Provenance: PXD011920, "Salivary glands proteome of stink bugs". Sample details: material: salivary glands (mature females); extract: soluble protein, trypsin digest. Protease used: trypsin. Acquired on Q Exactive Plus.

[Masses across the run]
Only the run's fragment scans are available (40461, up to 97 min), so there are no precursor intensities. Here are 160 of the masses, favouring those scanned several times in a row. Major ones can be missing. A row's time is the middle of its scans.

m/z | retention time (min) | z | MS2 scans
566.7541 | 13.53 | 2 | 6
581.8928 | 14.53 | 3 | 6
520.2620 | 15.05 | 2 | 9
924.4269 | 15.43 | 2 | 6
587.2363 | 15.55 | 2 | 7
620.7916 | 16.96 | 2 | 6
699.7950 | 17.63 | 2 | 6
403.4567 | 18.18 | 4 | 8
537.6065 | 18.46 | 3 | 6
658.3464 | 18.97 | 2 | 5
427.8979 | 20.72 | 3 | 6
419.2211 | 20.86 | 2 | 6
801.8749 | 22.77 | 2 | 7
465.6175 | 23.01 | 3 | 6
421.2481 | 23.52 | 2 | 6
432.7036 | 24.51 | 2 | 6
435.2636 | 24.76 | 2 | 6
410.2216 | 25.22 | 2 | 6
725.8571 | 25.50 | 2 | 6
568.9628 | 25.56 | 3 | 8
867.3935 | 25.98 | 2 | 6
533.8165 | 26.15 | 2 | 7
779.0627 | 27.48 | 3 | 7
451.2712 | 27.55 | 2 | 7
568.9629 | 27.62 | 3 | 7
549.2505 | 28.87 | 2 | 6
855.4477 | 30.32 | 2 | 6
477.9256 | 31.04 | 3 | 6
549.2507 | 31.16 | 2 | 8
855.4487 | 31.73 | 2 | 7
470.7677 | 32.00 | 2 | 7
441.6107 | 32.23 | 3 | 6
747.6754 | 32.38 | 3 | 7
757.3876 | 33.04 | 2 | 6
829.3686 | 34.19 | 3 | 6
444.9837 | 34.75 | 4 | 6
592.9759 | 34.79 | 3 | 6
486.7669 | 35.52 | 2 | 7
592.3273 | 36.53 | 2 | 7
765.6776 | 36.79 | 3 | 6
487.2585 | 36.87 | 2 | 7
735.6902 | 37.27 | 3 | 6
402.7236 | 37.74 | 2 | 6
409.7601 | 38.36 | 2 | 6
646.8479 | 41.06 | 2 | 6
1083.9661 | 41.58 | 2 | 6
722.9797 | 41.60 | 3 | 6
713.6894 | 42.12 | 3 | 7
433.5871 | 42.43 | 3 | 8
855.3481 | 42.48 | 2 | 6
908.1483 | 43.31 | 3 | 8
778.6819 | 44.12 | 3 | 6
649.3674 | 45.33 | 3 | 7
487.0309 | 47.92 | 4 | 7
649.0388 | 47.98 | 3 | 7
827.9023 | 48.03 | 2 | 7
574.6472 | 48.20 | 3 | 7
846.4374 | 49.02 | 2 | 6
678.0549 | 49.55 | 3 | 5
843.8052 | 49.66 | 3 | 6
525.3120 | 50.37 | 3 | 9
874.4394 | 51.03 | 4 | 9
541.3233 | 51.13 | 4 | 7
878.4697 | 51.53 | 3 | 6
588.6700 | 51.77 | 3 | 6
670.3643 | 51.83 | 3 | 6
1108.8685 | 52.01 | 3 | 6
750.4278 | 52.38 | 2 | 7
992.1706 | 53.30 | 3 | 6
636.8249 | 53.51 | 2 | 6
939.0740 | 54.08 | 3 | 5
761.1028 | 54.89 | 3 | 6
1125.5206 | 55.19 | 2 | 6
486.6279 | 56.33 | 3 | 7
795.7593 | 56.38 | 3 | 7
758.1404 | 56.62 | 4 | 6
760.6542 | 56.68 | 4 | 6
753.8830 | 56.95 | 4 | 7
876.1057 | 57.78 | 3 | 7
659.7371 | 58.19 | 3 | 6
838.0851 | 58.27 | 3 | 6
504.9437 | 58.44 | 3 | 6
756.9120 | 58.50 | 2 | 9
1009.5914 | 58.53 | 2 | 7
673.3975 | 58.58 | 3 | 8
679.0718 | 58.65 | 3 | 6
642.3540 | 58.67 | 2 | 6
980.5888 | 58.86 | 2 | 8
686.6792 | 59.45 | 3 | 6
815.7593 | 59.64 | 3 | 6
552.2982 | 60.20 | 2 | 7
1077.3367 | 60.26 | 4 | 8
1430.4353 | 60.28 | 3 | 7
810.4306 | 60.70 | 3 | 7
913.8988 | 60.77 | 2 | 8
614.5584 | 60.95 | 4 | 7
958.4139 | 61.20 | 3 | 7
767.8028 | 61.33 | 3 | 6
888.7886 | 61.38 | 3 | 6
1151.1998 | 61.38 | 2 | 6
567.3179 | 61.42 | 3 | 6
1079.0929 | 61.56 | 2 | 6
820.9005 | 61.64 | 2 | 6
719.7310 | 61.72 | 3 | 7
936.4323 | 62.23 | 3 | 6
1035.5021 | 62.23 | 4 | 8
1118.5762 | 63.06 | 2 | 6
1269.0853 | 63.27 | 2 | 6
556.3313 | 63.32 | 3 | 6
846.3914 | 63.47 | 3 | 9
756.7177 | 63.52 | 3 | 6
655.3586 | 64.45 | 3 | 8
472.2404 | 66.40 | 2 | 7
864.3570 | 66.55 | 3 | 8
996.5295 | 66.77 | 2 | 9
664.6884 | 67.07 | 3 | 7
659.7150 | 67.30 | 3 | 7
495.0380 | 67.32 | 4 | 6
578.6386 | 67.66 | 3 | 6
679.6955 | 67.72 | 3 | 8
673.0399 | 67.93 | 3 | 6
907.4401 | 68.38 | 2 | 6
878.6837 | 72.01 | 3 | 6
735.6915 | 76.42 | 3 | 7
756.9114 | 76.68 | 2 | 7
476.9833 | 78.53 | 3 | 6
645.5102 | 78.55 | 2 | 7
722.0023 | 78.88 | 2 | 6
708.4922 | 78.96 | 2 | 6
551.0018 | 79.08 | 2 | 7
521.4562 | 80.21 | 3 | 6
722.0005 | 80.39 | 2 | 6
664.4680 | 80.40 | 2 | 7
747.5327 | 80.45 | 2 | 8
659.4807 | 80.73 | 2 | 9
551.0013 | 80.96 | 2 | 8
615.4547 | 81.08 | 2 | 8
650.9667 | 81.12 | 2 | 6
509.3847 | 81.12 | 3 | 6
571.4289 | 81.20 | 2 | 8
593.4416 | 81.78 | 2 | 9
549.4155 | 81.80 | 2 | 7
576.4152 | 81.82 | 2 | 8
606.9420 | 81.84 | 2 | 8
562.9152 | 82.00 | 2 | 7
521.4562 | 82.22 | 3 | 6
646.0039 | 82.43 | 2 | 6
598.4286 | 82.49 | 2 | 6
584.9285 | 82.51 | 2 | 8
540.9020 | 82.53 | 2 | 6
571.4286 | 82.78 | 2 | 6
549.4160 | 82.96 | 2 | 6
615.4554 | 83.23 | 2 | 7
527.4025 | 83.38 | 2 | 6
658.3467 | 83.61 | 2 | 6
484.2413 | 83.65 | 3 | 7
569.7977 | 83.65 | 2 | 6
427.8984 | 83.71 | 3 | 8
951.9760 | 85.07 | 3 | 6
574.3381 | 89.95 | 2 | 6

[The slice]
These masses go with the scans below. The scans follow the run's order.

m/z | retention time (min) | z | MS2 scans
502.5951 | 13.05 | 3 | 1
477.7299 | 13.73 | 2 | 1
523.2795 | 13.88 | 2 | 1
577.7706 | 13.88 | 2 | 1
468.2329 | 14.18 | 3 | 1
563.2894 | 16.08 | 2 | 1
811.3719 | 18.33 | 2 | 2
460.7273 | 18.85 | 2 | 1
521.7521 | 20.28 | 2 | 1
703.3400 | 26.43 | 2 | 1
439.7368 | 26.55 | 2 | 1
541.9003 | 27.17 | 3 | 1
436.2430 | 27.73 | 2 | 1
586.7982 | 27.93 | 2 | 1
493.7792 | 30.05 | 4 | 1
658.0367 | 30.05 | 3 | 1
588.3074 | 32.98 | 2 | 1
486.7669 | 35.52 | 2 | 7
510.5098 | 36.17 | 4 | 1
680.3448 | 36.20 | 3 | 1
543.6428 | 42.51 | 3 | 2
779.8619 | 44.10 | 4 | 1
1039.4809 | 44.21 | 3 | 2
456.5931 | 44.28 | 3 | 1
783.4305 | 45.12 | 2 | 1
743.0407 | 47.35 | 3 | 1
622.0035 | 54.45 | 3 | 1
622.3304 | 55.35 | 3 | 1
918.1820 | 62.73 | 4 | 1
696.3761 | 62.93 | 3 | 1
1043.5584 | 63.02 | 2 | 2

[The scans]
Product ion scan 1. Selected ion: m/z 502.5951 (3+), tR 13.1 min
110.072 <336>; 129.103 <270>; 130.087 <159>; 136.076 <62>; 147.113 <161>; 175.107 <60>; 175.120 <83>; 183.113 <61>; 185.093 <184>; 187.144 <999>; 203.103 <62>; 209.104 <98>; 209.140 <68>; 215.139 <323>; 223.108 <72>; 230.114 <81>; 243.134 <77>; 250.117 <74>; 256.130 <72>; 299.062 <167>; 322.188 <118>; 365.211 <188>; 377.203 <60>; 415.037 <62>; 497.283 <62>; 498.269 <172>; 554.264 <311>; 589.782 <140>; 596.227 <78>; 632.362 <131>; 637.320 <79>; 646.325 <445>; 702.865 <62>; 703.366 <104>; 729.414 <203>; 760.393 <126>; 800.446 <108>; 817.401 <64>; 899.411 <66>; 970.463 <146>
Annotated peaks: 147.11 -> y1 +K | 377.20 -> y3 +TE | 970.46 -> y8 | 554.26 -> y9^2+ +H | 589.78 -> y10^2+ +A | 646.33 -> y11^2+ +L | 702.87 -> y12^2+ +L | 215.14 -> b2 +TL | 129.10 -> y1-H2O | 130.09 -> y1-NH3 | 637.32 -> y11-H2O^2+ | 187.14 -> a2 | 209.10 -> internal-AH | 322.19 -> internal-LAH | 110.07 -> imm(H) | 703.37 -> y12^2+ isotope
Rank 1: TLLAHAQQEHTEK, confident

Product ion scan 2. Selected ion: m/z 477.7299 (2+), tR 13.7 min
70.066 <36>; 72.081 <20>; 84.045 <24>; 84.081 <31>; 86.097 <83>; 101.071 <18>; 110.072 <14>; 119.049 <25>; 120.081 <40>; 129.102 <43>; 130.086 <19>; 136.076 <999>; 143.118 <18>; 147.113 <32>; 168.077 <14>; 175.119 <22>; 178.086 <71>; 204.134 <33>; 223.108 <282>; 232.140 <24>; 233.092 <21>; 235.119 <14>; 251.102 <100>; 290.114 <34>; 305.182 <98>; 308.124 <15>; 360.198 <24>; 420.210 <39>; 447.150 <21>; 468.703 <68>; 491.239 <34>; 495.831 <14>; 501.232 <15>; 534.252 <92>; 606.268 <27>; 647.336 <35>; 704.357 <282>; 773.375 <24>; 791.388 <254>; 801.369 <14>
Annotated peaks: 147.11 -> y1 +K | 204.13 -> y2 +G | 305.18 -> y3 +T | 420.21 -> y4 +D | 534.25 -> y5 +N | 647.34 -> y6 +L | 704.36 -> y7 +G | 791.39 -> y8 +S | 251.10 -> b2 +YS | 308.12 -> b3 +G | 129.10 -> y1-H2O | 130.09 -> y1-NH3 | 773.38 -> y8-H2O | 233.09 -> b2-H2O | 290.11 -> b3-H2O | 223.11 -> a2 | 84.08 -> imm(K-NH3) | 86.10 -> imm(L/I) | 136.08 -> imm(Y)
Rank 1: YSGLNDTGK, confident

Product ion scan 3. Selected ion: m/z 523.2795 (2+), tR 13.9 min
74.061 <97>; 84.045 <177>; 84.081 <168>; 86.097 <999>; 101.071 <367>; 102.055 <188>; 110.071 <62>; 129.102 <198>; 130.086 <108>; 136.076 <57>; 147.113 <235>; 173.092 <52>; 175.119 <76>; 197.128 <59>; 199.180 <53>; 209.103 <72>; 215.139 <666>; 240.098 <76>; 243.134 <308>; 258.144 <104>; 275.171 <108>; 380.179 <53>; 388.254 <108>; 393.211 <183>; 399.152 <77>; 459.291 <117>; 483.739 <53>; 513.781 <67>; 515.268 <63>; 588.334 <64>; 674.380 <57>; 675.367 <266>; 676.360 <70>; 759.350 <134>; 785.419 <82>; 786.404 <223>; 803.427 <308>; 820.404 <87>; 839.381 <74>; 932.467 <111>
Annotated peaks: 147.11 -> y1 +K | 275.17 -> y2 +Q | 388.25 -> y3 +L | 459.29 -> y4 +A | 588.33 -> y5 +E | 675.37 -> y6 +S | 803.43 -> y7 +Q | 932.47 -> y8 +E | 243.13 -> b2 +LE | 129.10 -> y1-H2O | 130.09 -> y1-NH3 | 258.14 -> y2-NH3 | 785.42 -> y7-H2O | 786.40 -> y7-NH3 | 393.21 -> y7-H2O^2+ | 215.14 -> a2 | 84.05 -> imm(E-H2O) | 84.08 -> imm(K-NH3) | 86.10 -> imm(L/I) | 101.07 -> imm(Q) | 102.06 -> imm(E)
Rank 1: LEQSEALQK, confident

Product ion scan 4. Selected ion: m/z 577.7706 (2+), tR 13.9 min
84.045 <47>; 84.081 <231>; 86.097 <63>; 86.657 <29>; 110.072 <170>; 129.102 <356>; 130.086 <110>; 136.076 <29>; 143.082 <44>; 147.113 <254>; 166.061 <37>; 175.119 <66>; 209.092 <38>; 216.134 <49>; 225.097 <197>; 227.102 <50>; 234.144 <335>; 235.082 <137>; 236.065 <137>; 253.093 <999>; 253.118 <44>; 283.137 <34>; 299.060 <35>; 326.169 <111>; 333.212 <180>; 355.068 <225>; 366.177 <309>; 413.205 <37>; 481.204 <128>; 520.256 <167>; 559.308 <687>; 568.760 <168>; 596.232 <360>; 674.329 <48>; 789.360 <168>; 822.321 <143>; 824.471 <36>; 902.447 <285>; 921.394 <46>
Annotated peaks: 147.11 -> y1 +K | 234.14 -> y2 +S | 333.21 -> y3 +V | 559.31 -> y5 +PE | 674.33 -> y6 +D | 789.36 -> y7 +D | 902.45 -> y8 +L | 520.26 -> y9^2+ +H | 253.09 -> b2 +DH | 366.18 -> b3 +L | 481.20 -> b4 +D | 596.23 -> b5 +D | 822.32 -> b7 +PE | 921.39 -> b8 +V | 129.10 -> y1-H2O | 130.09 -> y1-NH3 | 216.13 -> y2-H2O | 235.08 -> b2-H2O | 225.10 -> a2 | 568.76 -> precursor-H2O^2+ | 209.09 -> internal-PE-H2O | 227.10 -> internal-PE | 326.17 -> internal-PEV | 413.21 -> internal-PEVS | 84.05 -> imm(E-H2O) | 84.08 -> imm(K-NH3) | 86.10 -> imm(L/I) | 110.07 -> imm(H)
Rank 1: DHLDDPEVSK, confident

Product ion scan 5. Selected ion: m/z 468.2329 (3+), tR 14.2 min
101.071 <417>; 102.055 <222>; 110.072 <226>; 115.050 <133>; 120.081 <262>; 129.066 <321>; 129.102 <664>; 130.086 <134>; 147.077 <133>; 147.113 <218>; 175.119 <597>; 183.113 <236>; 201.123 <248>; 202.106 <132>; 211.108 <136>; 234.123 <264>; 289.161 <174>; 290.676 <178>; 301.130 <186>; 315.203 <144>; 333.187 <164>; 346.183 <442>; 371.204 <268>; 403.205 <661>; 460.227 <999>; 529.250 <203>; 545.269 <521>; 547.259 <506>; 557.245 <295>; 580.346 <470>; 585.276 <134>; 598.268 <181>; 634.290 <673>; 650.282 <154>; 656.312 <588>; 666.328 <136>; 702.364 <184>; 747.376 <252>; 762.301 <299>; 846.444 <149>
Annotated peaks: 175.12 -> y1 +R | 289.16 -> y3 +GG | 346.18 -> y4 +G | 403.21 -> y5 +G | 202.11 -> y5^2+ | 460.23 -> y6 +G | 547.26 -> y7 +S | 634.29 -> y8 +S | 747.38 -> y9 +I | 846.44 -> y10 +V | 666.33 -> y14^2+ | 129.07 -> b2 +AG | 557.25 -> b5 +QYH | 656.31 -> b6 +V | 101.07 -> a2 | 529.25 -> a5 | 115.05 -> internal-GG | 183.11 -> internal-IS-H2O | 201.12 -> internal-IS | 301.13 -> internal-YH | 110.07 -> imm(H)
Rank 1: AGQYHVISSGGGGGR, confident

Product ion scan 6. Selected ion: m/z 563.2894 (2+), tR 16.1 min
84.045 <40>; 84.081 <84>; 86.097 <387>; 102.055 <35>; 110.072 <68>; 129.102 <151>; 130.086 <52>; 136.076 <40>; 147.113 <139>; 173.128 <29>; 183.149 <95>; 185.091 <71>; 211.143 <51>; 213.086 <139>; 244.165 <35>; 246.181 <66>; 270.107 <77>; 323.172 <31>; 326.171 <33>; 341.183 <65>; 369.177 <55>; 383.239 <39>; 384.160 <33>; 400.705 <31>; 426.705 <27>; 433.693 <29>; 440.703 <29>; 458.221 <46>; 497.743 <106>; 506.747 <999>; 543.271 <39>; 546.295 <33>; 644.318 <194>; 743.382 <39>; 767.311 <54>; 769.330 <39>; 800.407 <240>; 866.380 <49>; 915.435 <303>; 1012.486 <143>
Annotated peaks: 147.11 -> y1 +K | 246.18 -> y2 +V | 383.24 -> y3 +H | 543.27 -> y4 +C[+57.0215] | 644.32 -> y5 +T | 743.38 -> y6 +V | 800.41 -> y7 +G | 400.71 -> y7^2+ | 915.44 -> y8 +D | 458.22 -> y8^2+ | 1012.49 -> y9 +P | 506.75 -> y9^2+ | 211.14 -> b2 +IP | 326.17 -> b3 +D | 440.70 -> b8^2+ | 129.10 -> y1-H2O | 130.09 -> y1-NH3 | 497.74 -> y9-H2O^2+ | 183.15 -> a2 | 185.09 -> internal-PD-CO | 213.09 -> internal-PD | 270.11 -> internal-PDG | 369.18 -> internal-PDGV | 84.08 -> imm(K-NH3) | 86.10 -> imm(L/I) | 110.07 -> imm(H)
Rank 1: IPDGVTC[+57.0215]HVK, confident

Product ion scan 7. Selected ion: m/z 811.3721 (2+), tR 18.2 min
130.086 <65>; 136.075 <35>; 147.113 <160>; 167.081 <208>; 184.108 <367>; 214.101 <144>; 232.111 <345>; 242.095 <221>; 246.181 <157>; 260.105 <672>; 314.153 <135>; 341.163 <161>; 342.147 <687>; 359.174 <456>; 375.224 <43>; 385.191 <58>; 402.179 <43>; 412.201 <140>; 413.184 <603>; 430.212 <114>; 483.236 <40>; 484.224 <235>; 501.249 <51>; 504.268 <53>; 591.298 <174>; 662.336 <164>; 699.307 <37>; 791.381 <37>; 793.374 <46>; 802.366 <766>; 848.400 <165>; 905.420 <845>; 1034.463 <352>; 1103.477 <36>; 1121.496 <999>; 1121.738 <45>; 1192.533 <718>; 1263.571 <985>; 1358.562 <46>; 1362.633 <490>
Annotated peaks: 147.11 -> y1 +K | 246.18 -> y2 +V | 375.22 -> y3 +E | 504.27 -> y4 +E | 591.30 -> y5 +S | 662.34 -> y6 +A | 791.38 -> y7 +E | 848.40 -> y8 +G | 905.42 -> y9 +G | 1034.46 -> y10 +E | 1121.50 -> y11 +S | 1192.53 -> y12 +A | 1263.57 -> y13 +A | 1362.63 -> y14 +V | 260.11 -> b2 +QM | 359.17 -> b3 +V | 430.21 -> b4 +A | 501.25 -> b5 +A | 130.09 -> y1-NH3 | 1103.48 -> y11-H2O | 242.10 -> b2-H2O | 341.16 -> b3-H2O | 342.15 -> b3-NH3 | 412.20 -> b4-H2O | 413.18 -> b4-NH3 | 483.24 -> b5-H2O | 484.22 -> b5-NH3 | 699.31 -> b7-H2O | 1358.56 -> b14-H2O | 232.11 -> a2 | 802.37 -> precursor-H2O^2+
Rank 1: QMVAASEGGEASEEVK, confident

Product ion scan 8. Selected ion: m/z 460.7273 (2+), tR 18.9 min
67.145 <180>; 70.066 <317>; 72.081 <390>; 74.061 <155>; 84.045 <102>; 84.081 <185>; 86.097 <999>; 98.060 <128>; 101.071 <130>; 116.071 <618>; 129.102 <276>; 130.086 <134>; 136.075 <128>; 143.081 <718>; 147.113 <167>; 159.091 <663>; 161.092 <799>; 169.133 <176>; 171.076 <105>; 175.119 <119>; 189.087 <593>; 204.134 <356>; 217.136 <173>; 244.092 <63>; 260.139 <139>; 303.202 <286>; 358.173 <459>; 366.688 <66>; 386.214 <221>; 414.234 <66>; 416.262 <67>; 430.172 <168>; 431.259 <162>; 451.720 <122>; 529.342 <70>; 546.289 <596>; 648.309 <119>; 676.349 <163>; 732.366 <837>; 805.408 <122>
Annotated peaks: 147.11 -> y1 +K | 204.13 -> y2 +G | 303.20 -> y3 +V | 431.26 -> y4 +Q | 546.29 -> y5 +D | 732.37 -> y6 +W | 366.69 -> y6^2+ | 189.09 -> b2 +ST | 129.10 -> y1-H2O | 130.09 -> y1-NH3 | 414.23 -> y4-NH3 | 358.17 -> y6-NH3^2+ | 171.08 -> b2-H2O | 161.09 -> a2 | 451.72 -> precursor-H2O^2+ | 244.09 -> internal-DQ | 430.17 -> internal-WDQ | 72.08 -> imm(V) | 74.06 -> imm(T) | 84.05 -> imm(Q-NH3) | 84.08 -> imm(K-NH3) | 101.07 -> imm(Q) | 159.09 -> imm(W)
Rank 1: STWDQVGK, confident

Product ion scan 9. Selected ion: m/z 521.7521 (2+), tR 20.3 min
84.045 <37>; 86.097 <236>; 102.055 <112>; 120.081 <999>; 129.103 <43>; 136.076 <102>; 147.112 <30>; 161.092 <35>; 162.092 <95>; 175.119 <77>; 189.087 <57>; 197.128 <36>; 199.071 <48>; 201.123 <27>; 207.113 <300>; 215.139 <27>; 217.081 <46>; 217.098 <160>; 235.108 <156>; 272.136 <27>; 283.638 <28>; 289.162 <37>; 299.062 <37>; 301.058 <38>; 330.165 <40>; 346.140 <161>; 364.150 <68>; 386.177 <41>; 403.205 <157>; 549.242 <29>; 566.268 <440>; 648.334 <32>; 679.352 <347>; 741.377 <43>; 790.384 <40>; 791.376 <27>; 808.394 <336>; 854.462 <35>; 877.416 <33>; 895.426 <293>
Annotated peaks: 175.12 -> y1 +R | 289.16 -> y2 +N | 403.21 -> y3 +N | 566.27 -> y4 +Y | 283.64 -> y4^2+ | 679.35 -> y5 +L | 808.39 -> y6 +E | 895.43 -> y7 +S | 235.11 -> b2 +FS | 364.15 -> b3 +E | 272.14 -> y2-NH3 | 386.18 -> y3-NH3 | 549.24 -> y4-NH3 | 790.38 -> y6-H2O | 791.38 -> y6-NH3 | 877.42 -> y7-H2O | 217.10 -> b2-H2O | 346.14 -> b3-H2O | 207.11 -> a2 | 189.09 -> internal-SE-CO | 199.07 -> internal-SE-H2O | 217.08 -> internal-SE | 330.17 -> internal-SEL | 84.05 -> imm(E-H2O) | 86.10 -> imm(L/I) | 102.06 -> imm(E) | 120.08 -> imm(F) | 136.08 -> imm(Y)
Rank 1: FSELYNNR, confident

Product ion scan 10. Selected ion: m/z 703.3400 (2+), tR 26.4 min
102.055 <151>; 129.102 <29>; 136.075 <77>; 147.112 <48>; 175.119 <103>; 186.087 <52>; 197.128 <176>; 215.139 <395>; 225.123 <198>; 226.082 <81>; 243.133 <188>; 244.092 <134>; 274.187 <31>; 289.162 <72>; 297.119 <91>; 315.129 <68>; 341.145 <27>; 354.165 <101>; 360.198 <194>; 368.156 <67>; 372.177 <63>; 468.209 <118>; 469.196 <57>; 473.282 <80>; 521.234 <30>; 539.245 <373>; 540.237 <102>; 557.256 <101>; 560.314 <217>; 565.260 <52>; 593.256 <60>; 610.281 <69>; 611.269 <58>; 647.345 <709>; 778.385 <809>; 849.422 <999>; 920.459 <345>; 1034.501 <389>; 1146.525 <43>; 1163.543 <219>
Annotated peaks: 175.12 -> y1 +R | 289.16 -> y2 +N | 360.20 -> y3 +A | 473.28 -> y4 +I | 560.31 -> y5 +S | 647.35 -> y6 +S | 778.39 -> y7 +M | 849.42 -> y8 +A | 920.46 -> y9 +A | 1034.50 -> y10 +N | 1163.54 -> y11 +E | 243.13 -> b2 +EL | 372.18 -> b3 +E | 557.26 -> b5 +NA | 1146.53 -> y11-NH3 | 225.12 -> b2-H2O | 354.17 -> b3-H2O | 468.21 -> b4-H2O | 469.20 -> b4-NH3 | 539.25 -> b5-H2O | 610.28 -> b6-H2O | 611.27 -> b6-NH3 | 102.06 -> a1 | 215.14 -> a2 | 186.09 -> internal-NA | 226.08 -> internal-EN-H2O | 244.09 -> internal-EN | 297.12 -> internal-ENA-H2O | 315.13 -> internal-ENA
Rank 1: ELENAAMSSIANR, confident

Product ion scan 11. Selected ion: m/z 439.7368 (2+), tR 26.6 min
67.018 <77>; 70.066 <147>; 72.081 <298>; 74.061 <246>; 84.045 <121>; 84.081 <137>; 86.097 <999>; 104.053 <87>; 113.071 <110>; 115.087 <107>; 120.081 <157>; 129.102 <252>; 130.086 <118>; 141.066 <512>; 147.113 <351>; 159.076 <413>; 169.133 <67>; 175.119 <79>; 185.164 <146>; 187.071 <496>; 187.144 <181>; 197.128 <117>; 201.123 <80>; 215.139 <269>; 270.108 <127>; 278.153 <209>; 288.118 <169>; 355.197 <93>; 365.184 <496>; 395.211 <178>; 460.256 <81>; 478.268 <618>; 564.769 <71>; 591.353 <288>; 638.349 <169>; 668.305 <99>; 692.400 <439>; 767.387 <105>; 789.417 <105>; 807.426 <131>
Annotated peaks: 147.11 -> y1 +K | 278.15 -> y2 +M | 365.18 -> y3 +S | 478.27 -> y4 +L | 591.35 -> y5 +L | 692.40 -> y6 +T | 807.43 -> y7 +D | 187.07 -> b2 +AD | 288.12 -> b3 +T | 129.10 -> y1-H2O | 130.09 -> y1-NH3 | 460.26 -> y4-H2O | 789.42 -> y7-H2O | 395.21 -> y7-H2O^2+ | 270.11 -> b3-H2O | 159.08 -> a2 | 187.14 -> internal-TL-CO | 197.13 -> internal-TL-H2O | 201.12 -> internal-LS | 215.14 -> internal-TL | 74.06 -> imm(T) | 84.08 -> imm(K-NH3) | 86.10 -> imm(L/I) | 104.05 -> imm(M)
Rank 1: ADTLLSMK, confident

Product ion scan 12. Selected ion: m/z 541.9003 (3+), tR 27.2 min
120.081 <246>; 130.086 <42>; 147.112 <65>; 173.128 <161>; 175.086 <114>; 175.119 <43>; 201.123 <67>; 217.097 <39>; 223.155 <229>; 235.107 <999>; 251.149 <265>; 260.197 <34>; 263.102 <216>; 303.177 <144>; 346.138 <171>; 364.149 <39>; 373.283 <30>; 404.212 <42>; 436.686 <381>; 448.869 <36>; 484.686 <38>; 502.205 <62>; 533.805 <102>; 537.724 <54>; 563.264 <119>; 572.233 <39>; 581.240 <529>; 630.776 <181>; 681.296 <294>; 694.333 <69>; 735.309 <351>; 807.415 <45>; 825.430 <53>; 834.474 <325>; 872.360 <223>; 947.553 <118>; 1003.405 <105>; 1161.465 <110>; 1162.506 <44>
Annotated peaks: 175.12 -> y1 +R | 303.18 -> y2 +Q | 563.26 -> y4 +ME | 735.31 -> y6 +GD | 872.36 -> y7 +H | 436.69 -> y7^2+ | 1003.41 -> y8 +M | 502.21 -> y8^2+ | 537.72 -> y9^2+ +A | 1161.47 -> y10 +S | 581.24 -> y10^2+ | 630.78 -> y11^2+ +V | 681.30 -> y12^2+ +T | 263.10 -> b2 +DF | 364.15 -> b3 +T | 572.23 -> y10-H2O^2+ | 346.14 -> b3-H2O | 235.11 -> a2 | 173.13 -> internal-TV-CO | 201.12 -> internal-TV | 120.08 -> imm(F)
Rank 1: DFTVSAMHGDMEQR, confident

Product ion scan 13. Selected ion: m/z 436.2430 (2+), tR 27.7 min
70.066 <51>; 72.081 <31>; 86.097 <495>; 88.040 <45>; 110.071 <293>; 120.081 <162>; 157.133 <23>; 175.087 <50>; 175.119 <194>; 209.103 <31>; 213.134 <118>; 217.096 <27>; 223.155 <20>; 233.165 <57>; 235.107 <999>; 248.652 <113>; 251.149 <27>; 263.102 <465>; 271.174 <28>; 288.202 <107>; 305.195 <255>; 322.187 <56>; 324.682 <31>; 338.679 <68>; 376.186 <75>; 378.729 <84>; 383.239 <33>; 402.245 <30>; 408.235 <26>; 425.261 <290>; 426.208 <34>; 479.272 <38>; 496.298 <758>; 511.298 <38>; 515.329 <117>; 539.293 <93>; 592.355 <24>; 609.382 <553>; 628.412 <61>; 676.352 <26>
Annotated peaks: 175.12 -> y1 +R | 288.20 -> y2 +I | 425.26 -> y3 +H | 496.30 -> y4 +A | 248.65 -> y4^2+ | 609.38 -> y5 +L | 305.20 -> y5^2+ | 378.73 -> y6^2+ +F | 263.10 -> b2 +DF | 376.19 -> b3 +L | 271.17 -> y2-NH3 | 408.24 -> y3-NH3 | 479.27 -> y4-NH3 | 592.36 -> y5-NH3 | 88.04 -> a1 | 235.11 -> a2 | 209.10 -> internal-AH | 223.16 -> internal-HI-CO | 251.15 -> internal-HI | 322.19 -> internal-LAH | 86.10 -> imm(L/I) | 110.07 -> imm(H) | 120.08 -> imm(F)
Rank 1: DFLAHIR, fairly confident
Another precursor seems to contribute: RPDGIHIINLR [z=3] - 402.25 -> y3 | 426.21 -> b4 | 515.33 -> y4 | 539.29 -> b5 | 628.41 -> y5 | 676.35 -> b6

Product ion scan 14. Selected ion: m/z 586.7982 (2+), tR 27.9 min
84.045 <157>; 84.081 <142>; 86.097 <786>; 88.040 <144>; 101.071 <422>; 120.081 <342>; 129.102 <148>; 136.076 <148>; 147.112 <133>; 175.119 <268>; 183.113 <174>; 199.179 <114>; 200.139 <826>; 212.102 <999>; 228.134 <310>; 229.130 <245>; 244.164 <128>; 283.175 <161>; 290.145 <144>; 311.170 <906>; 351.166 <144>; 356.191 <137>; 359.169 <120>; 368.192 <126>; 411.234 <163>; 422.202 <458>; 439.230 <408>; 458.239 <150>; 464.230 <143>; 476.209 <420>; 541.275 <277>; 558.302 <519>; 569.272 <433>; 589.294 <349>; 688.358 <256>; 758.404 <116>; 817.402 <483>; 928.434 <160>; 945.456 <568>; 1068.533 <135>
Annotated peaks: 175.12 -> y1 +R | 290.15 -> y2 +D | 476.21 -> y4 +GE | 589.29 -> y5 +L | 688.36 -> y6 +V | 817.40 -> y7 +E | 945.46 -> y8 +Q | 228.13 -> b2 +NL | 356.19 -> b3 +Q | 928.43 -> y8-NH3 | 464.23 -> y8-H2O^2+ | 200.14 -> a2 | 84.05 -> imm(E-H2O) | 86.10 -> imm(L/I) | 88.04 -> imm(D) | 101.07 -> imm(Q)
Rank 1: NLQEVLGEDR, confident

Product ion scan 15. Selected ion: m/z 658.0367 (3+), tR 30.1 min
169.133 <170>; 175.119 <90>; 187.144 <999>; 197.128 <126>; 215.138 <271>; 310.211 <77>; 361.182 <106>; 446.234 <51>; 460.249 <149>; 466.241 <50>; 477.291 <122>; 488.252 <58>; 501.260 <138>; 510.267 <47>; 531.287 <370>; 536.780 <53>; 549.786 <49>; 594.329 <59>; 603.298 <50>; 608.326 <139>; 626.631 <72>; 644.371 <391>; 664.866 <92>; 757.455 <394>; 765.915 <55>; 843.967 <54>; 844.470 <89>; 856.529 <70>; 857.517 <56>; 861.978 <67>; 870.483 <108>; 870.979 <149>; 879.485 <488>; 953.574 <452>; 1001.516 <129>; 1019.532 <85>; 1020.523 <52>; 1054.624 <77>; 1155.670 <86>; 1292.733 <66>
Annotated peaks: 175.12 -> y1 +R | 361.18 -> y3 +GE | 460.25 -> y4 +V | 531.29 -> y5 +A | 644.37 -> y6 +L | 757.46 -> y7 +L | 856.53 -> y8 +V | 953.57 -> y9 +P | 477.29 -> y9^2+ | 1054.62 -> y10 +T | 1155.67 -> y11 +T | 1292.73 -> y12 +H | 765.92 -> y14^2+ +HT | 843.97 -> y16^2+ +GV | 879.49 -> y17^2+ +A | 215.14 -> b2 +TI | 1019.53 -> b10 | 510.27 -> b10^2+ | 608.33 -> b12^2+ +PV | 664.87 -> b13^2+ +L | 870.48 -> y17-H2O^2+ | 870.98 -> y17-NH3^2+ | 197.13 -> b2-H2O | 1001.52 -> b10-H2O | 501.26 -> b10-H2O^2+ | 549.79 -> b11-H2O^2+ | 187.14 -> a2 | 310.21 -> internal-PVL | 844.47 -> y16^2+ isotope
Rank 1: TIAGVHTHTTPVLLAVGER, confident

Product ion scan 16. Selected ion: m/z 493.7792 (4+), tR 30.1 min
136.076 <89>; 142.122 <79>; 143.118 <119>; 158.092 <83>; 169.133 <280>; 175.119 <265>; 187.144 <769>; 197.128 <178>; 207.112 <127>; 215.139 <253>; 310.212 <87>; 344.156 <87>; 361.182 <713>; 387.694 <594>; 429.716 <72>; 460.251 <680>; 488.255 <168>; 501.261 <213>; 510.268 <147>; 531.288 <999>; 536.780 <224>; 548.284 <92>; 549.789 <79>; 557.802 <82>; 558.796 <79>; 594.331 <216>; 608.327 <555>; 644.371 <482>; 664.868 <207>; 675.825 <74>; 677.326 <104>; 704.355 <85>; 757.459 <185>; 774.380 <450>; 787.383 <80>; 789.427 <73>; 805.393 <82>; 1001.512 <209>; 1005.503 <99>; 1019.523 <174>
The same neutral mass as scan 15, at another charge and at about the same time. Shared peaks include scan 15's b12^2+, b13^2+, y1, y3, y4, y5, y6 and y7.
Annotated peaks: 175.12 -> y1 +R | 361.18 -> y3 +GE | 460.25 -> y4 +V | 531.29 -> y5 +A | 644.37 -> y6 +L | 757.46 -> y7 +L | 215.14 -> b2 +TI | 1019.52 -> b10 | 510.27 -> b10^2+ | 558.80 -> b11^2+ +P | 608.33 -> b12^2+ +V | 664.87 -> b13^2+ +L | 158.09 -> y1-NH3 | 344.16 -> y3-NH3 | 197.13 -> b2-H2O | 1001.51 -> b10-H2O | 501.26 -> b10-H2O^2+ | 549.79 -> b11-H2O^2+ | 187.14 -> a2 | 310.21 -> internal-PVL
Rank 1: TIAGVHTHTTPVLLAVGER, confident

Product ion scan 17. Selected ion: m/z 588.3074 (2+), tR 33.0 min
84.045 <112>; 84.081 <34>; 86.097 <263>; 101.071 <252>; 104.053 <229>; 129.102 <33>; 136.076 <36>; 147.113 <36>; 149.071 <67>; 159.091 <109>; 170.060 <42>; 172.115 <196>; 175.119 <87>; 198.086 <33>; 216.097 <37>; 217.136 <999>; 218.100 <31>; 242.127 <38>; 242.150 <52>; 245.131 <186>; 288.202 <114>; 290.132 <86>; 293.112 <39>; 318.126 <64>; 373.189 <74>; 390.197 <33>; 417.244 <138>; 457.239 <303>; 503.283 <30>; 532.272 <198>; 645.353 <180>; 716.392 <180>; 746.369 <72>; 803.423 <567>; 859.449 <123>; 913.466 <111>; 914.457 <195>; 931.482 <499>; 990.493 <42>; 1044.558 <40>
Annotated peaks: 175.12 -> y1 +R | 288.20 -> y2 +L | 417.24 -> y3 +E | 532.27 -> y4 +D | 645.35 -> y5 +L | 716.39 -> y6 +A | 803.42 -> y7 +S | 931.48 -> y8 +Q | 1044.56 -> y9 +I | 245.13 -> b2 +MI | 373.19 -> b3 +Q | 913.47 -> y8-H2O | 914.46 -> y8-NH3 | 457.24 -> y8-H2O^2+ | 217.14 -> a2 | 198.09 -> internal-QS-H2O | 216.10 -> internal-QS | 242.15 -> internal-IQ | 84.05 -> imm(E-H2O) | 86.10 -> imm(L/I) | 101.07 -> imm(Q) | 104.05 -> imm(M)
Rank 1: MIQSALDELR, confident

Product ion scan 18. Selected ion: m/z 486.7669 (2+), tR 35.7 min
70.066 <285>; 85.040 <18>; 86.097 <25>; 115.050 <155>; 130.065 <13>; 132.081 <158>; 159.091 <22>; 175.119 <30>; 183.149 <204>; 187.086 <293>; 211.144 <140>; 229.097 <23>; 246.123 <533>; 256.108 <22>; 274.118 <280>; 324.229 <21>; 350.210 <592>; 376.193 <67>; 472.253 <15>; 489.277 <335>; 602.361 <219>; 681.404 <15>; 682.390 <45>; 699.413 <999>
Annotated peaks: 175.12 -> y1 +R | 376.19 -> y3 +NS | 489.28 -> y4 +L | 602.36 -> y5 +L | 699.41 -> y6 +P | 350.21 -> y6^2+ | 274.12 -> b2 +SW | 472.25 -> y4-NH3 | 681.40 -> y6-H2O | 682.39 -> y6-NH3 | 256.11 -> b2-H2O | 246.12 -> a2 | 183.15 -> internal-PL-CO | 211.14 -> internal-PL | 324.23 -> internal-PLL | 70.07 -> imm(P) | 86.10 -> imm(L/I) | 159.09 -> imm(W)
Rank 1: SWPLLNSR, confident

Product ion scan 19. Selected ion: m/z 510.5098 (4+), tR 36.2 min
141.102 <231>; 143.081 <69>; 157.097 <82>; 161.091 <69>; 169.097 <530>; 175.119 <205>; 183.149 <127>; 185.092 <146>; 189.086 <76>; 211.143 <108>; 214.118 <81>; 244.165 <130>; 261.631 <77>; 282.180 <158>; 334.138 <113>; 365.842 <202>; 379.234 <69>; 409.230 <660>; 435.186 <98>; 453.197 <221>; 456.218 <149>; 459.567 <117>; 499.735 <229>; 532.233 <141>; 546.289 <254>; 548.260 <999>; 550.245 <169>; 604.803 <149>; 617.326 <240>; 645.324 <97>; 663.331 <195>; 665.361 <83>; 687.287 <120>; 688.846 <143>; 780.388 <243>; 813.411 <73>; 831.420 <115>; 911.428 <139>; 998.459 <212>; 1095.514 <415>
Annotated peaks: 175.12 -> y1 +R | 409.23 -> y3 +PH | 546.29 -> y4 +H | 617.33 -> y5 +A | 780.39 -> y6 +Y | 911.43 -> y7 +M | 456.22 -> y7^2+ | 998.46 -> y8 +S | 499.74 -> y8^2+ | 1095.51 -> y9 +P | 548.26 -> y9^2+ | 365.84 -> y9^3+ | 604.80 -> y10^2+ +L | 688.85 -> y12^2+ +PA | 459.57 -> y12^3+ | 189.09 -> b2 +TS | 453.20 -> b4 +YT | 550.25 -> b5 +P | 663.33 -> b6 +L | 831.42 -> b8 +PA | 334.14 -> b3-H2O | 435.19 -> b4-H2O | 532.23 -> b5-H2O | 645.32 -> b6-H2O | 813.41 -> b8-H2O | 161.09 -> a2 | 141.10 -> internal-PA-CO | 157.10 -> internal-PS-CO | 169.10 -> internal-PA | 183.15 -> internal-PL-CO | 185.09 -> internal-PS | 211.14 -> internal-PL | 282.18 -> internal-LPA | 379.23 -> internal-PLPA | 687.29 -> internal-PSMYAH
Rank 1: TSYTPLPALPSMYAHPHR, confident

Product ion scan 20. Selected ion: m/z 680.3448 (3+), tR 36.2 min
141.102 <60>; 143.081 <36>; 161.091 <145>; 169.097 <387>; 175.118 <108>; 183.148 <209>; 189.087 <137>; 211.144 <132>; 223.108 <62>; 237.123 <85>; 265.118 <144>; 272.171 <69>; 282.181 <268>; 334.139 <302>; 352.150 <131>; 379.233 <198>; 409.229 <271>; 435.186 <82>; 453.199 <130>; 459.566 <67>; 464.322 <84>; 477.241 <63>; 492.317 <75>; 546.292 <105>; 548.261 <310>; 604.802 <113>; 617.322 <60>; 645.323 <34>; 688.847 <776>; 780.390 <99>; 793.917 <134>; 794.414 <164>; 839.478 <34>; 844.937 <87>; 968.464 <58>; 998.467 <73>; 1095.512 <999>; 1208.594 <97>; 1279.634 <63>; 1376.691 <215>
Same neutral mass as scan 19, at another charge and at about the same time. The peaks in common include that scan's y4, y5, y6, y8, y9, y9^2+, y10^2+ and y12^2+.
Annotated peaks: 175.12 -> y1 +R | 409.23 -> y3 +PH | 546.29 -> y4 +H | 617.32 -> y5 +A | 780.39 -> y6 +Y | 998.47 -> y8 +SM | 1095.51 -> y9 +P | 548.26 -> y9^2+ | 1208.59 -> y10 +L | 604.80 -> y10^2+ | 1279.63 -> y11 +A | 1376.69 -> y12 +P | 688.85 -> y12^2+ | 793.92 -> y14^2+ +PL | 189.09 -> b2 +TS | 352.15 -> b3 +Y | 453.20 -> b4 +T | 334.14 -> b3-H2O | 435.19 -> b4-H2O | 645.32 -> b6-H2O | 161.09 -> a2 | 141.10 -> internal-PA-CO | 169.10 -> internal-PA | 183.15 -> internal-PL-CO | 211.14 -> internal-PL | 237.12 -> internal-YT-CO | 265.12 -> internal-YT | 282.18 -> internal-LPA | 379.23 -> internal-PLPA | 492.32 -> internal-PLPAL | 794.41 -> y14^2+ isotope
Rank 1: TSYTPLPALPSMYAHPHR, confident

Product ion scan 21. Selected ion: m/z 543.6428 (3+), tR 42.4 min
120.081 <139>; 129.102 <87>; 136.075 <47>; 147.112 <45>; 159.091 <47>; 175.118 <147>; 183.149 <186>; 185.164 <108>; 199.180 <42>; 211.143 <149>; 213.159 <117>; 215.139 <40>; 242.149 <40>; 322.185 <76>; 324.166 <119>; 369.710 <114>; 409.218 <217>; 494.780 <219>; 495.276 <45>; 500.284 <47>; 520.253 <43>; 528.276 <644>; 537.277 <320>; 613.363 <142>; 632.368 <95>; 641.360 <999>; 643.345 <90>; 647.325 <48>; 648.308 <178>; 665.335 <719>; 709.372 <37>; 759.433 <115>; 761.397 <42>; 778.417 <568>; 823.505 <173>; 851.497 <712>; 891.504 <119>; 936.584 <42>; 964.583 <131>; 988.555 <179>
Annotated peaks: 175.12 -> y1 +R | 322.19 -> y2 +F | 409.22 -> y3 +S | 537.28 -> y4 +Q | 665.34 -> y5 +Q | 778.42 -> y6 +L | 891.50 -> y7 +L | 988.56 -> y8 +P | 494.78 -> y8^2+ | 528.28 -> b4 | 641.36 -> b5 +I | 369.71 -> b6^2+ +P | 851.50 -> b7 +L | 964.58 -> b8 +L | 520.25 -> y4-NH3 | 647.33 -> y5-H2O | 648.31 -> y5-NH3 | 324.17 -> y5-H2O^2+ | 761.40 -> y6-NH3 | 500.28 -> a4 | 613.36 -> a5 | 823.51 -> a7 | 936.58 -> a8 | 183.15 -> internal-IP-CO | 211.14 -> internal-IP | 242.15 -> internal-LQ | 120.08 -> imm(F)
Rank 1: RLEEIPLLQQSFR, confident

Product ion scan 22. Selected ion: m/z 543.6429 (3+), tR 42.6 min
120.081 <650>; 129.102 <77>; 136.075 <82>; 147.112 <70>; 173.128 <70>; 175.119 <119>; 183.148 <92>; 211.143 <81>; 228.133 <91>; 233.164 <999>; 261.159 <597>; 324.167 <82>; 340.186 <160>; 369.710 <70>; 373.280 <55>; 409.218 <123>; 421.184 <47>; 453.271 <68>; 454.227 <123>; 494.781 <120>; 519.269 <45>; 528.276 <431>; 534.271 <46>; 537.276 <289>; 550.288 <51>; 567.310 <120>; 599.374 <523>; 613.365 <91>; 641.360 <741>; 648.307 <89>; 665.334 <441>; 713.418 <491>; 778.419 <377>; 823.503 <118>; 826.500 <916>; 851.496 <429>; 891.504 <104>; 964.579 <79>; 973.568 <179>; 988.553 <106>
The same precursor as scan 21 and at about the same time. Recurring here: that scan's y1, y3, y4, y5, y6, y7, y8 and y8^2+.
Annotated peaks: 175.12 -> y1 +R | 409.22 -> y3 +SF | 537.28 -> y4 +Q | 665.33 -> y5 +Q | 778.42 -> y6 +L | 891.50 -> y7 +L | 988.55 -> y8 +P | 494.78 -> y8^2+ | 528.28 -> b4 | 641.36 -> b5 +I | 369.71 -> b6^2+ +P | 851.50 -> b7 +L | 964.58 -> b8 +L | 519.27 -> y4-H2O | 648.31 -> y5-NH3 | 324.17 -> y5-H2O^2+ | 613.37 -> a5 | 823.50 -> a7 | 183.15 -> internal-IP-CO | 211.14 -> internal-IP | 340.19 -> internal-EIP | 453.27 -> internal-EIPL | 120.08 -> imm(F)
Rank 1: RLEEIPLLQQSFR, confident

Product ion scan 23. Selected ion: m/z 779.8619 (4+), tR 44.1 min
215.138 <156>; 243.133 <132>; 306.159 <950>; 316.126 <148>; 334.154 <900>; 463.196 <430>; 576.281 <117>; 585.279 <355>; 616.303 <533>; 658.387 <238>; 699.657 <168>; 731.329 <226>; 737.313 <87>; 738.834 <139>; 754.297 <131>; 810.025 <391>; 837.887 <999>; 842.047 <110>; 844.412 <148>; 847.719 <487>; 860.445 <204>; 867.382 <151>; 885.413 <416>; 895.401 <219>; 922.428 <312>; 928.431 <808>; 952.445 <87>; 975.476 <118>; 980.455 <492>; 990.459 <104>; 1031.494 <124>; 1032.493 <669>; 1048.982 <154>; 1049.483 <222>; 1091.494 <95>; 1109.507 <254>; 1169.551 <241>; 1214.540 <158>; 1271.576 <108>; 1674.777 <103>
Annotated peaks: 658.39 -> y5 | 860.45 -> y7 +SD | 975.48 -> y8 +D | 1032.49 -> y9 +G | 1169.55 -> y10 +H | 585.28 -> y10^2+ | 738.83 -> y13^2+ +GSY | 1674.78 -> y15 +PT | 837.89 -> y15^2+ | 895.40 -> y16^2+ +D | 980.46 -> y18^2+ +GI | 1048.98 -> y19^2+ +H | 699.66 -> y19^3+ | 810.03 -> y22^3+ +SDE | 847.72 -> y23^3+ +I | 885.41 -> y24^3+ +I | 928.43 -> y25^3+ +E | 990.46 -> y26^3+ +W | 334.15 -> b2 +FW | 463.20 -> b3 +E | 576.28 -> b4 +I | 1214.54 -> b10 | 306.16 -> a2 | 215.14 -> internal-EI-CO | 243.13 -> internal-EI | 316.13 -> internal-WE | 1049.48 -> y19^2+ isotope
Rank 1: FWEIISDEHGIDPTGSYHGDSDLQLER, confident

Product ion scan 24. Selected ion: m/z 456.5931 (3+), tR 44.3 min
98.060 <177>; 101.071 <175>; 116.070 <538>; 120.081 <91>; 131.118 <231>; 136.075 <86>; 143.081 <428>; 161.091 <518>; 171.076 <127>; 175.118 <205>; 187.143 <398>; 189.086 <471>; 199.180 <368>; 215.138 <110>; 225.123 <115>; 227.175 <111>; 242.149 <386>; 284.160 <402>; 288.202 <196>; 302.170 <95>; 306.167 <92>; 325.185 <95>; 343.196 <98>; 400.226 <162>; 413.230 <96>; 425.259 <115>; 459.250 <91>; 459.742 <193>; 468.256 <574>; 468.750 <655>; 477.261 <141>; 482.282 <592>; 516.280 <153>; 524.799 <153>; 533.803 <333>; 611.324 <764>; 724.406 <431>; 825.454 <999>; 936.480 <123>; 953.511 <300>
Annotated peaks: 175.12 -> y1 +R | 288.20 -> y2 +L | 425.26 -> y3 +H | 482.28 -> y4 +G | 611.32 -> y5 +E | 306.17 -> y5^2+ | 724.41 -> y6 +L | 825.45 -> y7 +T | 413.23 -> y7^2+ | 953.51 -> y8 +Q | 477.26 -> y8^2+ | 533.80 -> y9^2+ +L | 189.09 -> b2 +ST | 302.17 -> b3 +I | 936.48 -> y8-NH3 | 468.26 -> y8-H2O^2+ | 468.75 -> y8-NH3^2+ | 524.80 -> y9-H2O^2+ | 171.08 -> b2-H2O | 284.16 -> b3-H2O | 161.09 -> a2 | 187.14 -> internal-TI-CO | 199.18 -> internal-IL-CO | 215.14 -> internal-TI | 227.18 -> internal-IL | 242.15 -> internal-LQ | 325.19 -> internal-LQT-H2O | 343.20 -> internal-LQT | 101.07 -> imm(Q)
Rank 1: STILQTLEGHLR, confident

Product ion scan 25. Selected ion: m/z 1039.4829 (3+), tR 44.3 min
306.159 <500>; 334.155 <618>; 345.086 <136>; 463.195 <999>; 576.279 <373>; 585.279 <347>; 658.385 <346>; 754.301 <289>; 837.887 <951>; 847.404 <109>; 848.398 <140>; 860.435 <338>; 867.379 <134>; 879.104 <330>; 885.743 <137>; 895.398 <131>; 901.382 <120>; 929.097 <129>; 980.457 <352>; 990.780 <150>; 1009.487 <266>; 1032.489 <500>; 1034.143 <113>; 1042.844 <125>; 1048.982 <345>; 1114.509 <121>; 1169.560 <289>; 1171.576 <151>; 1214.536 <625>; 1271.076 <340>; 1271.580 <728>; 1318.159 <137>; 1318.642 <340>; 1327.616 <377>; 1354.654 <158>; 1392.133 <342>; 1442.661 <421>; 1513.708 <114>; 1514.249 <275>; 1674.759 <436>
The same neutral mass as scan 23, at another charge and at about the same time. The peaks in common include scan 23's y9, y10, y10^2+, y15, y15^2+, y16^2+, y18^2+ and y19^2+.
Annotated peaks: 658.39 -> y5 | 860.44 -> y7 +SD | 1032.49 -> y9 +GD | 1169.56 -> y10 +H | 585.28 -> y10^2+ | 1674.76 -> y15 | 837.89 -> y15^2+ | 895.40 -> y16^2+ +D | 980.46 -> y18^2+ +GI | 1048.98 -> y19^2+ +H | 1271.08 -> y23^2+ | 1392.13 -> y25^2+ +EI | 334.16 -> b2 +FW | 463.20 -> b3 +E | 576.28 -> b4 +I | 1214.54 -> b10 | 1327.62 -> b11 +I | 1442.66 -> b12 +D | 306.16 -> a2 | 1271.58 -> y23^2+ isotope
Rank 1: FWEIISDEHGIDPTGSYHGDSDLQLER, fairly confident

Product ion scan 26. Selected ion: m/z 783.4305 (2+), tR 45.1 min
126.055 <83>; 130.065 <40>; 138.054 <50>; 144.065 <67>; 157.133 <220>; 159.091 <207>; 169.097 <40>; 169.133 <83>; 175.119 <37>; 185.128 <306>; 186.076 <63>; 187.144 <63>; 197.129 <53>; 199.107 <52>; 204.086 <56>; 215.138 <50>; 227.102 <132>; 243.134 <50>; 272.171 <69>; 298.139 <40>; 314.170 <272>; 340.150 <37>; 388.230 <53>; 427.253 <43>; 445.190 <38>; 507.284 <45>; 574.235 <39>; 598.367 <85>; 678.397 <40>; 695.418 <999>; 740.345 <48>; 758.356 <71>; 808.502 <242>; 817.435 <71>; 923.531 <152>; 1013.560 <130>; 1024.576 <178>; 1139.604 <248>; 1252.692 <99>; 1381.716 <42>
Annotated peaks: 175.12 -> y1 +R | 388.23 -> y4 +GGV | 598.37 -> y6 +PL | 695.42 -> y7 +P | 808.50 -> y8 +L | 923.53 -> y9 +N[+0.9840] | 1024.58 -> y10 +T | 1139.60 -> y11 +D | 1252.69 -> y12 +L | 1381.72 -> y13 +E | 185.13 -> b2 +AL | 314.17 -> b3 +E | 427.25 -> b4 +L | 758.36 -> b7 +DTN[+0.9840] | 678.40 -> y7-NH3 | 740.35 -> b7-H2O | 157.13 -> a2 | 215.14 -> internal-LE-CO | 243.13 -> internal-LE | 445.19 -> internal-LDTN[+0.9840]
Rank 1: ALELDTN[+0.9840]LPPLGGVR, confident

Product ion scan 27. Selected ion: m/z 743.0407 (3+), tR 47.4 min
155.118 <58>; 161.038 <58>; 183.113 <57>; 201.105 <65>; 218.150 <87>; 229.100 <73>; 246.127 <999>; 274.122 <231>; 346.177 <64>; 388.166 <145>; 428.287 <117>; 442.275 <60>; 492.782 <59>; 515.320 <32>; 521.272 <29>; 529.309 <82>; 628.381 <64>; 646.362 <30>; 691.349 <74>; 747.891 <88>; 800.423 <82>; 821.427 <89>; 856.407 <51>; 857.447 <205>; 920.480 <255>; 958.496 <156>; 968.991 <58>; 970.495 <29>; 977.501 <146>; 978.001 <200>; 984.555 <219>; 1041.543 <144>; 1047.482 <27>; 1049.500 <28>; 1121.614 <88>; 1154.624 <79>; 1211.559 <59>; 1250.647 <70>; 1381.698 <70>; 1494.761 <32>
Annotated peaks: 218.15 -> y2 +AK | 428.29 -> y4 +PL | 515.32 -> y5 +S | 646.36 -> y6 +M | 984.56 -> y9 +PQI | 492.78 -> y9^2+ | 1121.61 -> y10 +H | 1250.65 -> y11 +E | 1381.70 -> y12 +M | 691.35 -> y12^2+ | 747.89 -> y13^2+ +I | 821.43 -> y14^2+ +F | 920.48 -> y16^2+ +PT | 977.50 -> y17^2+ +N | 274.12 -> b2 +C[+57.0215]I | 388.17 -> b3 +N | 968.99 -> y17-NH3^2+ | 246.13 -> a2 | 346.18 -> internal-PTF | 978.00 -> y17^2+ isotope
Rank 1: C[+57.0215]INPTFIMEHPQIMSPLAK, confident

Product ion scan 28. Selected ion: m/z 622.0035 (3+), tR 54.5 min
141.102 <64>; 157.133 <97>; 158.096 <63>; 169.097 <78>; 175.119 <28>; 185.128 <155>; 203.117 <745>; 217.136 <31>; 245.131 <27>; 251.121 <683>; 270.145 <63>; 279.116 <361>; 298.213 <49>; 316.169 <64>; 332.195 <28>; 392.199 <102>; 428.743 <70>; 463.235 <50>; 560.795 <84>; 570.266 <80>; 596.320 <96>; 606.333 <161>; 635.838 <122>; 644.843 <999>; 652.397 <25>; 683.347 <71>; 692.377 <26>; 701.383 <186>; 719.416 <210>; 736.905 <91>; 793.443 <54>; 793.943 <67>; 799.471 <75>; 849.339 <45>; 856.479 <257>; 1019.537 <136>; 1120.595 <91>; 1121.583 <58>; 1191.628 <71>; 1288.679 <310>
Annotated peaks: 175.12 -> y1 +R | 606.33 -> y5 | 719.42 -> y6 +I | 856.48 -> y7 +H | 428.74 -> y7^2+ | 1019.54 -> y8 +Y | 1120.60 -> y9 +T | 560.80 -> y9^2+ | 1191.63 -> y10 +A | 596.32 -> y10^2+ | 1288.68 -> y11 +P | 644.84 -> y11^2+ | 701.38 -> y12^2+ +L | 736.91 -> y13^2+ +A | 793.44 -> y14^2+ +L | 279.12 -> b2 +FM | 392.20 -> b3 +L | 463.24 -> b4 +A | 635.84 -> y11-H2O^2+ | 692.38 -> y12-H2O^2+ | 251.12 -> a2 | 141.10 -> internal-PA-CO | 157.13 -> internal-LA-CO | 169.10 -> internal-PA | 185.13 -> internal-LA | 217.14 -> internal-ML-CO | 245.13 -> internal-ML | 270.15 -> internal-PAT | 298.21 -> internal-LAL | 316.17 -> internal-MLA | 570.27 -> internal-PATYH | 683.35 -> internal-PATYHI | 793.94 -> y14^2+ isotope
Rank 1: FMLALPATYHIFNGIR, confident

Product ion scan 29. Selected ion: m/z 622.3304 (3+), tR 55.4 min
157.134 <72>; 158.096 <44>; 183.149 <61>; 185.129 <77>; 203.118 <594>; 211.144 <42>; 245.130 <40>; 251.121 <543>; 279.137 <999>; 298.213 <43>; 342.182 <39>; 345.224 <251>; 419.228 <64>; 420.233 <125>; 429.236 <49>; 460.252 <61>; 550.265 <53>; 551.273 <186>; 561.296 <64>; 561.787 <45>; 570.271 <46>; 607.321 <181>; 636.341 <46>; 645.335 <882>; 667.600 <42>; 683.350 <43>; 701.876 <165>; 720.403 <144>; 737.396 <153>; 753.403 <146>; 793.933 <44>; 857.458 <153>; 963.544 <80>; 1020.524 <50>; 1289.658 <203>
Against scan 28, this peptide measures about 0.98 Da heavier. Moved by the same mass, divided by the ion's charge: scan 28's y5 to 607.32, y6 to 720.40, y7 to 857.46, y7^2+ to 429.24, y8 to 1020.52.
Annotated peaks: 345.22 -> y3 +GIR | 460.25 -> y4 +N[+0.9840] | 607.32 -> y5 +F | 720.40 -> y6 +I | 857.46 -> y7 +H | 429.24 -> y7^2+ | 1020.52 -> y8 +Y | 561.30 -> y9^2+ +T | 1289.66 -> y11 +PA | 645.34 -> y11^2+ | 701.88 -> y12^2+ +L | 737.40 -> y13^2+ +A | 793.93 -> y14^2+ +L | 251.12 -> a2 | 157.13 -> internal-LA-CO | 183.15 -> internal-LP-CO | 185.13 -> internal-LA | 211.14 -> internal-LP | 245.13 -> internal-ML | 298.21 -> internal-LAL | 570.27 -> internal-PATYH | 683.35 -> internal-PATYHI
Rank 1: FMLALPATYHIFN[+0.9840]GIR, confident

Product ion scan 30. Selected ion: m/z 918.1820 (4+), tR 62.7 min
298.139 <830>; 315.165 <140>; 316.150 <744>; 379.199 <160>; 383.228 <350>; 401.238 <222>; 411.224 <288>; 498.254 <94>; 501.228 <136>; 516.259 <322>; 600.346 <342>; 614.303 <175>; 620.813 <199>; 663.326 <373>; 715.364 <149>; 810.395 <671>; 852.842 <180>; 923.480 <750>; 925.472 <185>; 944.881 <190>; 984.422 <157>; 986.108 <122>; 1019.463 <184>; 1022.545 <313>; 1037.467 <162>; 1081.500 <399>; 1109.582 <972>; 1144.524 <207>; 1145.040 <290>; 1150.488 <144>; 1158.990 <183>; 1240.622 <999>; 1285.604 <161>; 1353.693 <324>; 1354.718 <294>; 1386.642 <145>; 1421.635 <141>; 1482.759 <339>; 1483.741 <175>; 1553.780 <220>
Annotated peaks: 379.20 -> y3 +TMK | 516.26 -> y4 +H | 663.33 -> y5 +F | 810.40 -> y6 +F | 923.48 -> y7 +L | 1022.55 -> y8 +V | 1109.58 -> y9 +S | 1240.62 -> y10 +M | 620.81 -> y10^2+ | 1353.69 -> y11 +I | 1482.76 -> y12 +E | 1553.78 -> y13 +A | 1144.52 -> y20^2+ | 1019.46 -> y28^3+ | 316.15 -> b3 +IDS | 715.36 -> b7 | 1158.99 -> b23^2+ | 498.25 -> y4-H2O | 298.14 -> b3-H2O | 411.22 -> b4-H2O | 984.42 -> b20-H2O^2+ | 1150.49 -> b23-NH3^2+ | 1421.64 -> b28-H2O^2+ | 315.17 -> internal-SIN
Rank 1: IDSINATNASNSGHPTSC[+57.0215]ASMAEIMSVLFFHTMK, fairly confident

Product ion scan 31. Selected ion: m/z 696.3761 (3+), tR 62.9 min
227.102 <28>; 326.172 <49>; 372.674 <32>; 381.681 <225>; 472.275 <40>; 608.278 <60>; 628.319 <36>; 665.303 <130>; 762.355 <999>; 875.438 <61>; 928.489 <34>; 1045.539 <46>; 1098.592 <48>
Annotated peaks: 608.28 -> y6 | 665.30 -> y7 +G | 762.36 -> y8 +P | 381.68 -> y8^2+ | 875.44 -> y9 +L | 1045.54 -> y11 +GL | 472.28 -> b5 | 1098.59 -> b11 | 372.67 -> y8-H2O^2+ | 227.10 -> internal-PE | 326.17 -> internal-PEV
Rank 1: TSLGLPEVMLGLLPGSGGTMR via the M+1 peak, fairly confident

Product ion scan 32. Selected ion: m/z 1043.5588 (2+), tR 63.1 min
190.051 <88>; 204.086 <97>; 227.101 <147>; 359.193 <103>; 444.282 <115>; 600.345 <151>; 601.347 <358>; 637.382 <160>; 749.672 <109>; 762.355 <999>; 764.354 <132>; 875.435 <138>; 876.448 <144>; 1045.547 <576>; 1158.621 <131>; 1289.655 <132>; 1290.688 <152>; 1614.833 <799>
Annotated peaks: 762.36 -> y8 | 875.44 -> y9 +L | 1045.55 -> y11 +GL | 1158.62 -> y12 +L | 1289.66 -> y13 +M | 1614.83 -> y16 +PEV | 359.19 -> b4 | 227.10 -> internal-PE
Rank 1: TSLGLPEVMLGLLPGSGGTMR, fairly confident

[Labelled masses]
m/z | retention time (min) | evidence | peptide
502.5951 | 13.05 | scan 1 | TLLAHAQQEHTEK
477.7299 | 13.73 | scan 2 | YSGLNDTGK
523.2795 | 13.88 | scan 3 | LEQSEALQK
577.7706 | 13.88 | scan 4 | DHLDDPEVSK
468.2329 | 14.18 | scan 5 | AGQYHVISSGGGGGR
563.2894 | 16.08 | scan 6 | IPDGVTC[+57.0215]HVK
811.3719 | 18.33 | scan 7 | QMVAASEGGEASEEVK
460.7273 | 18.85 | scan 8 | STWDQVGK
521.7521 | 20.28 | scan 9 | FSELYNNR
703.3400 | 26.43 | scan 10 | ELENAAMSSIANR
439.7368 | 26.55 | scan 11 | ADTLLSMK
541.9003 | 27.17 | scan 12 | DFTVSAMHGDMEQR
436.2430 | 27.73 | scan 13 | DFLAHIR
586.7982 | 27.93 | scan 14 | NLQEVLGEDR
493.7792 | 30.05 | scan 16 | TIAGVHTHTTPVLLAVGER
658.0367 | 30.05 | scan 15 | TIAGVHTHTTPVLLAVGER
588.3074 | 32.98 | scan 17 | MIQSALDELR
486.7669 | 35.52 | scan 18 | SWPLLNSR
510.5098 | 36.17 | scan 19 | TSYTPLPALPSMYAHPHR
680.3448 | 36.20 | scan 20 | TSYTPLPALPSMYAHPHR
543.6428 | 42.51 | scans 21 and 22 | RLEEIPLLQQSFR
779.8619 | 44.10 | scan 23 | FWEIISDEHGIDPTGSYHGDSDLQLER
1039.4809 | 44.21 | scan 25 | FWEIISDEHGIDPTGSYHGDSDLQLER
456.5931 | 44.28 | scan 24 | STILQTLEGHLR
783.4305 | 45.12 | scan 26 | ALELDTN[+0.9840]LPPLGGVR
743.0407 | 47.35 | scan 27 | C[+57.0215]INPTFIMEHPQIMSPLAK
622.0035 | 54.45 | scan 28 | FMLALPATYHIFNGIR
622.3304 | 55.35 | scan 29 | FMLALPATYHIFN[+0.9840]GIR
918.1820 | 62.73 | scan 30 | IDSINATNASNSGHPTSC[+57.0215]ASMAEIMSVLFFHTMK
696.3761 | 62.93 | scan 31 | TSLGLPEVMLGLLPGSGGTMR via the M+1 peak
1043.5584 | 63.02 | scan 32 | TSLGLPEVMLGLLPGSGGTMR